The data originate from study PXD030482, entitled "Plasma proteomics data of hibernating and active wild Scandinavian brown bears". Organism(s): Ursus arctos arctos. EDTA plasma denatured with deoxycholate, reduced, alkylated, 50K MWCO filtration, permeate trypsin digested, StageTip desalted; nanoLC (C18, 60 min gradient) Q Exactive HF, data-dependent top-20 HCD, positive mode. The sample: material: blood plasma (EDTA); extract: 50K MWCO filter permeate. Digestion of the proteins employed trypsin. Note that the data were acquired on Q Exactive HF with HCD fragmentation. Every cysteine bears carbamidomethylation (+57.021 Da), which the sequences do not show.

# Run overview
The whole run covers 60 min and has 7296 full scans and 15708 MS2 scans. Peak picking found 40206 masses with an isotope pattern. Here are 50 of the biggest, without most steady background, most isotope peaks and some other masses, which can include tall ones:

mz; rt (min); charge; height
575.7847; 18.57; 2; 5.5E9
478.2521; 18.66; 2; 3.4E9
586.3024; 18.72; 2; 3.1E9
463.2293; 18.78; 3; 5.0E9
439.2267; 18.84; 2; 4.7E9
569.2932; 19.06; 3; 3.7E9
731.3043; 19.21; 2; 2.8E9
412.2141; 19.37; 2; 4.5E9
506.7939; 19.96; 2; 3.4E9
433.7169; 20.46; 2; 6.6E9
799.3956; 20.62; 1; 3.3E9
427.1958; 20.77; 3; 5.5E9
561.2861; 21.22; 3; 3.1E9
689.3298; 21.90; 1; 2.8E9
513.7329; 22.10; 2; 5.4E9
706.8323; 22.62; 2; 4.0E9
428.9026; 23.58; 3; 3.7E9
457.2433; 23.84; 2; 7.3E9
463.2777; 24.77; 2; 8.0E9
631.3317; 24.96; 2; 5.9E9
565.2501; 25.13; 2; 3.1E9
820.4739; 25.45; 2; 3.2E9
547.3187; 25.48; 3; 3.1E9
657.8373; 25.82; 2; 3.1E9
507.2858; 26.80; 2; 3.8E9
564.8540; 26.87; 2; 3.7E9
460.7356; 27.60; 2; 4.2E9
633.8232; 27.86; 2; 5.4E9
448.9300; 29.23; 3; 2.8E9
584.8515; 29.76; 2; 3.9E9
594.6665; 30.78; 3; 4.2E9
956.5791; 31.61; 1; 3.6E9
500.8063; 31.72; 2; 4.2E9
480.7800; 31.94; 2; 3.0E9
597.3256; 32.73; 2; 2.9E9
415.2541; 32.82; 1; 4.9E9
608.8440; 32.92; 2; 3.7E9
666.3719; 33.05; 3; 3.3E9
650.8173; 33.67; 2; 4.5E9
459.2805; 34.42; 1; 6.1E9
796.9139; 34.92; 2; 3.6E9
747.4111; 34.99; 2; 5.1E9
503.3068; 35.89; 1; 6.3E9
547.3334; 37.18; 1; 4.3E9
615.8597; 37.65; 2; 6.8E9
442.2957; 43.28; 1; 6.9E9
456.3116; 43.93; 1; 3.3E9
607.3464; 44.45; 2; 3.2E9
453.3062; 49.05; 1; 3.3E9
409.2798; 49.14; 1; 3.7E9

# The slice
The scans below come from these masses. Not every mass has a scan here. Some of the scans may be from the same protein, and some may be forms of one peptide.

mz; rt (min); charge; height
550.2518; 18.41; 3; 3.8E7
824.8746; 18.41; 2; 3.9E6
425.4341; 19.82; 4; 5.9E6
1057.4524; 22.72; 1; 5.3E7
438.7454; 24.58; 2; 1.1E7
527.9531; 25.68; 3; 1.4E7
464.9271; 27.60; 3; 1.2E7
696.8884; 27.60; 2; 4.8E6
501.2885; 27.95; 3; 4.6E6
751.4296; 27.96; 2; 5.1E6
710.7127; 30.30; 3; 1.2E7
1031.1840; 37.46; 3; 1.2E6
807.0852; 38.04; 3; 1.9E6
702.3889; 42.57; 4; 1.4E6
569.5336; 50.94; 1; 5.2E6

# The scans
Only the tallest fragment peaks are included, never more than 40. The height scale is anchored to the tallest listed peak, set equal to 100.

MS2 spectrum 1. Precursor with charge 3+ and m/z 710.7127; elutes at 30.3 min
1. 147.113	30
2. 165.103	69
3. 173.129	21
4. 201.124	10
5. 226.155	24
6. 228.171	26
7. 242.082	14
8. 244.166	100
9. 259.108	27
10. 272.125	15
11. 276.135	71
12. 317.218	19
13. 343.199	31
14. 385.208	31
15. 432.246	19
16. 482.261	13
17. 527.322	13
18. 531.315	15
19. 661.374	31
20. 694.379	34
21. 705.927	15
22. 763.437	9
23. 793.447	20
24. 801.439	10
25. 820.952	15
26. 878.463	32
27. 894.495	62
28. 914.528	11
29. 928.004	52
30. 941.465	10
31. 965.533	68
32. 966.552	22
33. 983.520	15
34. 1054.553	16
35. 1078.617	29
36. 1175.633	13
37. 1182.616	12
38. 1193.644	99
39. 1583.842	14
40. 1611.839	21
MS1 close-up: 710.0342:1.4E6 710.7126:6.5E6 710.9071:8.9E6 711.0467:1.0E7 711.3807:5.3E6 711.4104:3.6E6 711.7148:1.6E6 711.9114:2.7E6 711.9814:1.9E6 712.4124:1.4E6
Proposed sequence: FQVDDDNRLLLQQTSLPK
Certainty: confident
Protein: Alpha-2-macroglobulin (LOC103669158, A0A384CLK6, Ursus maritimus)
Explained peaks: 147.113 is y1 | 226.155 is y2-H2O | 244.166 is y2 | 259.108 is b2-NH3 | 276.135 is b2 | 527.322 is y5-H2O | 705.927 is y12^2 | 763.437 is y13^2 | 801.439 is y7 | 820.952 is y14^2 | 878.463 is y15^2 | 914.528 is y8 | 928.004 is y16^2 | 983.520 is b17-H2O^2
Looks chimeric with: VKDLATVYVDAVK, 2+, precursor 710.91. Ions: 228.171 is b2 | 317.218 is y3 | 343.199 is b3 | 432.246 is y4 | 531.315 is y5 | 694.379 is y6 | 793.447 is y7 | 894.495 is y8 | 965.533 is y9 | 1078.617 is y10 | 1175.633 is b11 | 1193.644 is y11

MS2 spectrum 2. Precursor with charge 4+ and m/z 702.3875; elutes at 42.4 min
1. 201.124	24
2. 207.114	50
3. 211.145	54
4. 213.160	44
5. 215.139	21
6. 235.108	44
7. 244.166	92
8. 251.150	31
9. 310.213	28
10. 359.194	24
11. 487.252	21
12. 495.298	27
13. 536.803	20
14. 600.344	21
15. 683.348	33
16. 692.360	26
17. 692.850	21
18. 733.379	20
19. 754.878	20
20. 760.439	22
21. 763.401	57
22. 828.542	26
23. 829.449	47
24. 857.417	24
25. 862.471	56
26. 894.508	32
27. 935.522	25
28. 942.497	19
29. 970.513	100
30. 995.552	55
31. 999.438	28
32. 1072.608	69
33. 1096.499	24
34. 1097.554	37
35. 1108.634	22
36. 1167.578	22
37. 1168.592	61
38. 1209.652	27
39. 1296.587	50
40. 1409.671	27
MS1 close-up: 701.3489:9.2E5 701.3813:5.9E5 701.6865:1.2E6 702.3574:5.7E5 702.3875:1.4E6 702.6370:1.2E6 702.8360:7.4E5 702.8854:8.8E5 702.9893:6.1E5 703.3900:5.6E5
Proposed sequence: IVSLDENFHPLNELIPLVYIQDPK
Certainty: probable
Protein: Alpha-2-macroglobulin (LOC103669158, A0A384CLK6, Ursus maritimus)
Explained peaks: 213.160 is b2 | 244.166 is y2 | 310.213 is int PLV | 359.194 is y3 | 487.252 is y4 | 536.803 is y9^2 | 754.878 is b13^2 | 763.401 is y6 | 862.471 is y7 | 1072.608 is y9

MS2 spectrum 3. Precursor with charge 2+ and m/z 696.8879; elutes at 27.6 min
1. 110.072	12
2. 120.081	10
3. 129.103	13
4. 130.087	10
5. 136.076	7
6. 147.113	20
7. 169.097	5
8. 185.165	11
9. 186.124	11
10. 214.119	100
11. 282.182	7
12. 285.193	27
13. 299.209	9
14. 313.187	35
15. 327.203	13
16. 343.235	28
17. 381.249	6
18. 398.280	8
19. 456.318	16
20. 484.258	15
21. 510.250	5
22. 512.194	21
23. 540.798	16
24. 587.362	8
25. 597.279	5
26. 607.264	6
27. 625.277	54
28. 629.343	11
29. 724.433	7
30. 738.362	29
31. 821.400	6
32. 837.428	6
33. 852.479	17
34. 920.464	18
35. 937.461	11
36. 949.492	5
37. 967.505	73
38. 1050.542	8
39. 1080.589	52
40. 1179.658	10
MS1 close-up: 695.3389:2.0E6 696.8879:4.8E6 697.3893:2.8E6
Proposed sequence: GGVVLN(+0.98)GAHMLPVK
Certainty: confident
Protein: Alpha-2-macroglobulin (LOC103669158, A0A384CLK6, Ursus maritimus)
Explained peaks: 110.072 is imm H | 129.103 is y1-H2O | 130.087 is y1-NH3 | 147.113 is y1 | 186.124 is a3 | 214.119 is b3 | 285.193 is a4 | 313.187 is b4 | 343.235 is y3 | 456.318 is y4 | 484.258 is y9^2 | 540.798 is y10^2 | 587.362 is y5 | 852.479 is y8 | 937.461 is b10 | 967.505 is y9 | 1050.542 is b11 | 1080.589 is y10 | 1179.658 is y11

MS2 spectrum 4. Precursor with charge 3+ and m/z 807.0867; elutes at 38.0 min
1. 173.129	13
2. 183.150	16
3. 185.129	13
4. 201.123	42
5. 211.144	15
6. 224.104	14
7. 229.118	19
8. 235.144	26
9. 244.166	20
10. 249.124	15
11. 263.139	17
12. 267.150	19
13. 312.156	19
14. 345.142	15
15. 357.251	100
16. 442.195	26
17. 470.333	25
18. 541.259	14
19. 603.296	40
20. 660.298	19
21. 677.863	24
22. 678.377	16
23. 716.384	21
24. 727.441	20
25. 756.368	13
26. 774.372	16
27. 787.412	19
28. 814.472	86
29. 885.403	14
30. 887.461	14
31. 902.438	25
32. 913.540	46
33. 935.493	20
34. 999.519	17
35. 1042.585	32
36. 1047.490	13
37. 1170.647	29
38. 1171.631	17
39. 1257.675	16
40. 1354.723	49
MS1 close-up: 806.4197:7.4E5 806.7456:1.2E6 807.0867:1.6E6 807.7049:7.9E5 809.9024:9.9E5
Proposed sequence: EVTFNSLLCPSGAEVSEQLPLK as its M+1 isotope
Certainty: likely
Runners-up: EVTFN(+0.98)SLLCPSGAEVSEQLPLK (unlikely)
A deamidated peptide is hard to tell from a heavier isotope of the unmodified one.
Protein: Alpha-2-macroglobulin (LOC103669158, A0A384CLK6, Ursus maritimus)
Explained peaks (first sequence): 183.150 is int LP-CO | 201.123 is a2 | 211.144 is int LP | 229.118 is b2 | 249.124 is int TF | 312.156 is b3-H2O | 345.142 is int SEQ | 357.251 is y3 | 442.195 is int PSGAE | 470.333 is y4 | 660.298 is b6-H2O | 677.863 is y13^2 | 727.441 is y6 | 774.372 is b7-NH3 | 814.472 is y7 | 887.461 is b8-NH3 | 913.540 is y8 | 1042.585 is y9 | 1047.490 is b9-NH3 | 1170.647 is y11 | 1257.675 is y12 | 1354.723 is y13

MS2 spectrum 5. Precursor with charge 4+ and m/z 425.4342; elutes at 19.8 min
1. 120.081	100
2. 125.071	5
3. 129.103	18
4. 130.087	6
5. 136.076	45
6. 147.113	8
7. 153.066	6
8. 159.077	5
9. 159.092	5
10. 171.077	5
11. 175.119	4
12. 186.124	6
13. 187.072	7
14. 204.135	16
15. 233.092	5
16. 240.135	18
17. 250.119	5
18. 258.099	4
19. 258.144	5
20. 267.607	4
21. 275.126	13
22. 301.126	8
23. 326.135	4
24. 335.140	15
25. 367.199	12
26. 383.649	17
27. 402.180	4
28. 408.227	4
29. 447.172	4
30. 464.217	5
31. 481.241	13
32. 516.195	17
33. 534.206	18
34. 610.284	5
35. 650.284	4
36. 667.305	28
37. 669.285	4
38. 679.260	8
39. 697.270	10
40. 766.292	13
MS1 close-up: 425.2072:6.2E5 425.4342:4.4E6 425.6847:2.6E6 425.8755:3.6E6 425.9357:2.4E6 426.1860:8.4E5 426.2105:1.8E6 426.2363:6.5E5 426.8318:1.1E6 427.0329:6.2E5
Proposed sequence: HHDGSYSTFGENYGK
Certainty: confident
Protein: Alpha-2-macroglobulin (LOC103669158, A0A384CLK6, Ursus maritimus)
Explained peaks: 120.081 is imm F | 129.103 is y1-H2O | 130.087 is y1-NH3 | 136.076 is imm Y | 147.113 is y1 | 159.077 is int GE-CO | 186.124 is y2-H2O | 187.072 is int GE | 204.135 is y2 | 233.092 is b6^3 | 267.607 is b5^2 | 275.126 is b2 | 367.199 is y3 | 383.649 is b7-H2O^2 | 447.172 is b4 | 464.217 is y4-NH3 | 481.241 is y4 | 516.195 is b5-H2O | 534.206 is b5 | 610.284 is y5 | 650.284 is y6-NH3 | 667.305 is y6 | 679.260 is b6-H2O | 697.270 is b6 | 766.292 is b7-H2O

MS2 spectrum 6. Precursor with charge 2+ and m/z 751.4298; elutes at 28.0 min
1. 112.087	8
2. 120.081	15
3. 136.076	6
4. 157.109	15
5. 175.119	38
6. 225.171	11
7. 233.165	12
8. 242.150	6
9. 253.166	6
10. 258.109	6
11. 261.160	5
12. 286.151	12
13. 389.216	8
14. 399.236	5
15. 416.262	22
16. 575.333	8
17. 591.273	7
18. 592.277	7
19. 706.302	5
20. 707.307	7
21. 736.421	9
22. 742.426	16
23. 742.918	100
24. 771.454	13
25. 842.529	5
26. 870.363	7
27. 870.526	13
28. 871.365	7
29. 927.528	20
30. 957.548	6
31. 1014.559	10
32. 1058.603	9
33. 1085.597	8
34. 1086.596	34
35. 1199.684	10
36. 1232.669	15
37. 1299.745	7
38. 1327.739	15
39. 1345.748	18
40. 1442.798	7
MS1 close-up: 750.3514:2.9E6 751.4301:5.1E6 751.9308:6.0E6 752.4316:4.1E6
Proposed sequence: RLFASPVVSELQR
Certainty: confident
Protein: Alpha-2-macroglobulin (LOC103669158, A0A384CLK6, Ursus maritimus)
Explained peaks: 112.087 is imm R-NH3 | 120.081 is imm F | 157.109 is y1-H2O | 175.119 is y1 | 233.165 is int LF-CO | 242.150 is int LQ | 253.166 is b2-NH3 | 261.160 is int LF | 286.151 is y2-NH3 | 399.236 is y3-NH3 | 416.262 is y3 | 575.333 is b5 | 742.426 is p-H2O^2 | 742.918 is p-NH3^2 | 771.454 is b7 | 842.529 is a8 | 870.526 is b8 | 927.528 is y8 | 957.548 is b9 | 1014.559 is y9 | 1058.603 is a10 | 1085.597 is y10 | 1086.596 is b10 | 1199.684 is b11 | 1232.669 is y11 | 1299.745 is a12 | 1327.739 is b12 | 1345.748 is y12

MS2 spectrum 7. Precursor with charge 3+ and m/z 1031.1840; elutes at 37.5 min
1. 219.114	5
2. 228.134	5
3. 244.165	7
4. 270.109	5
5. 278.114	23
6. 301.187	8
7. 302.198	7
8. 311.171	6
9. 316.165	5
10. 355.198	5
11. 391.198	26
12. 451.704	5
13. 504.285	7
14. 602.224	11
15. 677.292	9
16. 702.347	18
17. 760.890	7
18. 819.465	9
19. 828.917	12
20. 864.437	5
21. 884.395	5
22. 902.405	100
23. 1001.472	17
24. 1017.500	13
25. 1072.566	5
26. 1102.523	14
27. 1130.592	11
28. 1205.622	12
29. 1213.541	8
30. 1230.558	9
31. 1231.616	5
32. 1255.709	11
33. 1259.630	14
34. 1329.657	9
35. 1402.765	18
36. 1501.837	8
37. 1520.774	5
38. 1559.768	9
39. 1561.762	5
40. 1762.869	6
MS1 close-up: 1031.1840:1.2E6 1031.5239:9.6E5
Proposed sequence: YNILPEKAEFPFALEVQTVPQTCDGPK
Certainty: confident
Protein: Alpha-2-macroglobulin (LOC103669158, A0A384CLK6, Ursus maritimus)
Explained peaks: 219.114 is int FA | 228.134 is int NI | 244.165 is y2 | 270.109 is int DGP | 278.114 is b2 | 301.187 is y3 | 316.165 is int PFA | 355.198 is int PEK | 391.198 is b3 | 451.704 is y8^2 | 504.285 is b4 | 602.224 is int PQTCD | 677.292 is y6 | 702.347 is int PEKAEF | 760.890 is b13^2 | 884.395 is y8-H2O | 902.405 is y8 | 1001.472 is y9 | 1017.500 is y18^2 | 1102.523 is y10 | 1205.622 is b10 | 1213.541 is y11-NH3 | 1329.657 is y12 | 1520.774 is b13

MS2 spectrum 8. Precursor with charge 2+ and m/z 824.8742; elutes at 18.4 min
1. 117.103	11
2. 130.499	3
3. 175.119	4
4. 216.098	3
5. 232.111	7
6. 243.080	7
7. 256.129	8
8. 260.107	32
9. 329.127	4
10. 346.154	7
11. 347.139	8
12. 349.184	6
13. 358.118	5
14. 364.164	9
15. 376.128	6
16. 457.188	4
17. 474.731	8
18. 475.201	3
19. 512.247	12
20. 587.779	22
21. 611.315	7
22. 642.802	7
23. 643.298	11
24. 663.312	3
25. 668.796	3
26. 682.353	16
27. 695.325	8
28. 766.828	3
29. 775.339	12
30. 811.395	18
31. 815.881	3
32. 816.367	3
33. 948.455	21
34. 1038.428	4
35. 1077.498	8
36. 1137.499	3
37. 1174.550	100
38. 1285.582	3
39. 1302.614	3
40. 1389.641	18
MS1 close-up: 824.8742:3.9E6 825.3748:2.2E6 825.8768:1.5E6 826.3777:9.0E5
Proposed sequence: VCSQPEHEAVYSSR
Certainty: confident
Protein: Alpha-2-macroglobulin (LOC103669158, A0A384CLK6, Ursus maritimus)
Explained peaks: 175.119 is y1 | 216.098 is int SQ | 232.111 is a2 | 260.107 is b2 | 329.127 is b3-H2O | 346.154 is int PEH-H2O | 347.139 is b3 | 349.184 is y3 | 358.118 is int CSQ-H2O | 364.164 is int PEH | 376.128 is int CSQ | 457.188 is b4-H2O | 474.731 is y8^2 | 475.201 is b4 | 512.247 is y4 | 587.779 is y10^2 | 611.315 is y5 | 642.802 is y11-H2O^2 | 643.298 is y11-NH3^2 | 663.312 is int PEHEAV | 682.353 is y6 | 695.325 is y12^2 | 766.828 is y13-NH3^2 | 775.339 is y13^2 | 811.395 is y7 | 816.367 is p-NH3^2 | 948.455 is y8 | 1038.428 is b9 | 1077.498 is y9 | 1137.499 is b10 | 1174.550 is y10 | 1285.582 is y11-NH3 | 1302.614 is y11 | 1389.641 is y12

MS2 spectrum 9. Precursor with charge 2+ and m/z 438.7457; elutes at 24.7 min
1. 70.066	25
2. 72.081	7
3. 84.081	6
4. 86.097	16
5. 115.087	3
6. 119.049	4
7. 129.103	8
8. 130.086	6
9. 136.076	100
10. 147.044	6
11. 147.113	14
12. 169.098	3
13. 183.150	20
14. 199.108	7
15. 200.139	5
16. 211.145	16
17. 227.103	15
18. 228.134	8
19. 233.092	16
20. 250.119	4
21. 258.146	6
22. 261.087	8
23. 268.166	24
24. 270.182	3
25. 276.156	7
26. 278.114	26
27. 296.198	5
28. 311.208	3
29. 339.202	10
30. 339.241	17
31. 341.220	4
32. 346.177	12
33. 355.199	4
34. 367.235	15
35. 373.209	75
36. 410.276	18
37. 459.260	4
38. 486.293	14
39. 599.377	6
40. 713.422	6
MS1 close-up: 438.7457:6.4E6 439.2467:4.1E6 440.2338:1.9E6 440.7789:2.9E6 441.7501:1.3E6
Proposed sequence: YNILPEK
Certainty: confident
Protein: Alpha-2-macroglobulin (LOC103669158, A0A384CLK6, Ursus maritimus)
Explained peaks: 70.066 is imm P | 84.081 is imm K-NH3 | 86.097 is imm L/I | 129.103 is y1-H2O | 130.086 is y1-NH3 | 136.076 is imm Y | 147.113 is y1 | 183.150 is int LP-CO | 199.108 is int PE-CO | 200.139 is int NI-CO | 211.145 is int LP | 227.103 is int PE | 228.134 is int NI | 250.119 is a2 | 258.146 is y2-H2O | 261.087 is b2-NH3 | 276.156 is y2 | 278.114 is b2 | 341.220 is int NIL | 355.199 is y3-H2O | 373.209 is y3 | 486.293 is y4 | 599.377 is y5 | 713.422 is y6

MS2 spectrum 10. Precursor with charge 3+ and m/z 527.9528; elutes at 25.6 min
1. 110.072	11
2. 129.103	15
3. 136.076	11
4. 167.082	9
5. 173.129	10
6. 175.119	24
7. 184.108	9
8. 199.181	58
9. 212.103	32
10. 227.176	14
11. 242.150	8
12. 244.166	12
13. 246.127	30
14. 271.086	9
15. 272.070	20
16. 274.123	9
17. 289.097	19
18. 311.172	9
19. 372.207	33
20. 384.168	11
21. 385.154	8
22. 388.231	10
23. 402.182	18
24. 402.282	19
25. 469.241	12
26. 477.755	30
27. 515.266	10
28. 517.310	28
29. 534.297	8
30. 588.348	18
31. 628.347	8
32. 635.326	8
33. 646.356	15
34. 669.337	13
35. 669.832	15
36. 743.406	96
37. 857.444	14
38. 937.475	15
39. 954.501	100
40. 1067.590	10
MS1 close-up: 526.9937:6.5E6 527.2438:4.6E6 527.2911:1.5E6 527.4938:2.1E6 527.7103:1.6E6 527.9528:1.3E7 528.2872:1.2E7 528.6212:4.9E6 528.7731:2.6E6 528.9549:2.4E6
Proposed sequence: LLQCLPNPEDVKR
Certainty: confident
Protein: Sushi domain-containing protein (LOC123785869, A0A452RCD0, Ursus americanus)
Explained peaks: 175.119 is y1 | 184.108 is int PN-CO | 199.181 is a2 | 212.103 is int PN | 227.176 is b2 | 242.150 is int LQ | 246.127 is int CL-CO | 274.123 is int CL | 289.097 is int QC | 372.207 is y6^2 | 402.182 is int LQC | 402.282 is y3 | 469.241 is y8-NH3^2 | 477.755 is y8^2 | 515.266 is b4 | 517.310 is y4 | 534.297 is y9^2 | 628.347 is b5 | 646.356 is y5 | 669.337 is y11-H2O^2 | 669.832 is y11-NH3^2 | 743.406 is y6 | 857.444 is y7 | 937.475 is y8-NH3 | 954.501 is y8 | 1067.590 is y9

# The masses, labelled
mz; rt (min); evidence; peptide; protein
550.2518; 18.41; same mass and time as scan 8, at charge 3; VCSQPEHEAVYSSR; Alpha-2-macroglobulin (A0A384CLK6)
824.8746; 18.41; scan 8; VCSQPEHEAVYSSR; Alpha-2-macroglobulin (A0A384CLK6)
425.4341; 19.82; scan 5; HHDGSYSTFGENYGK; Alpha-2-macroglobulin (A0A384CLK6)
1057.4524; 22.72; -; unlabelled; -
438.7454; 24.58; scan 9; YNILPEK; Alpha-2-macroglobulin (A0A384CLK6)
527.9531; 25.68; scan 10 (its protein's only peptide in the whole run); LLQCLPNPEDVKR; Sushi domain-containing protein (A0A452RCD0) (rests on one peptide)
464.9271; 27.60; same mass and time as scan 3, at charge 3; GGVVLN(+0.98)GAHMLPVK; Alpha-2-macroglobulin (A0A384CLK6)
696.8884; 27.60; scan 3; GGVVLN(+0.98)GAHMLPVK; Alpha-2-macroglobulin (A0A384CLK6)
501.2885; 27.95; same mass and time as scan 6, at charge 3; RLFASPVVSELQR; Alpha-2-macroglobulin (A0A384CLK6)
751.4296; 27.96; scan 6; RLFASPVVSELQR; Alpha-2-macroglobulin (A0A384CLK6)
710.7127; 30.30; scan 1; FQVDDDNRLLLQQTSLPK; Alpha-2-macroglobulin (A0A384CLK6)
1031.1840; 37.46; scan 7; YNILPEKAEFPFALEVQTVPQTCDGPK; Alpha-2-macroglobulin (A0A384CLK6)
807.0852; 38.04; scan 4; EVTFNSLLCPSGAEVSEQLPLK as its M+1 isotope (uncertain); Alpha-2-macroglobulin (A0A384CLK6)
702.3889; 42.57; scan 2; IVSLDENFHPLNELIPLVYIQDPK; Alpha-2-macroglobulin (A0A384CLK6)
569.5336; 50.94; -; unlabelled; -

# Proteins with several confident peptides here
- Scans 1, 2, 3, 4, 5, 6, 7, 8 and 9: 9 peptides of Alpha-2-macroglobulin (LOC103669158, A0A384CLK6, Ursus maritimus). These scans cover residues 173-196, 528-541, 715-741, 939-960, 1046-1060, 1316-1333 and 1356-1382 of its 1500 residues.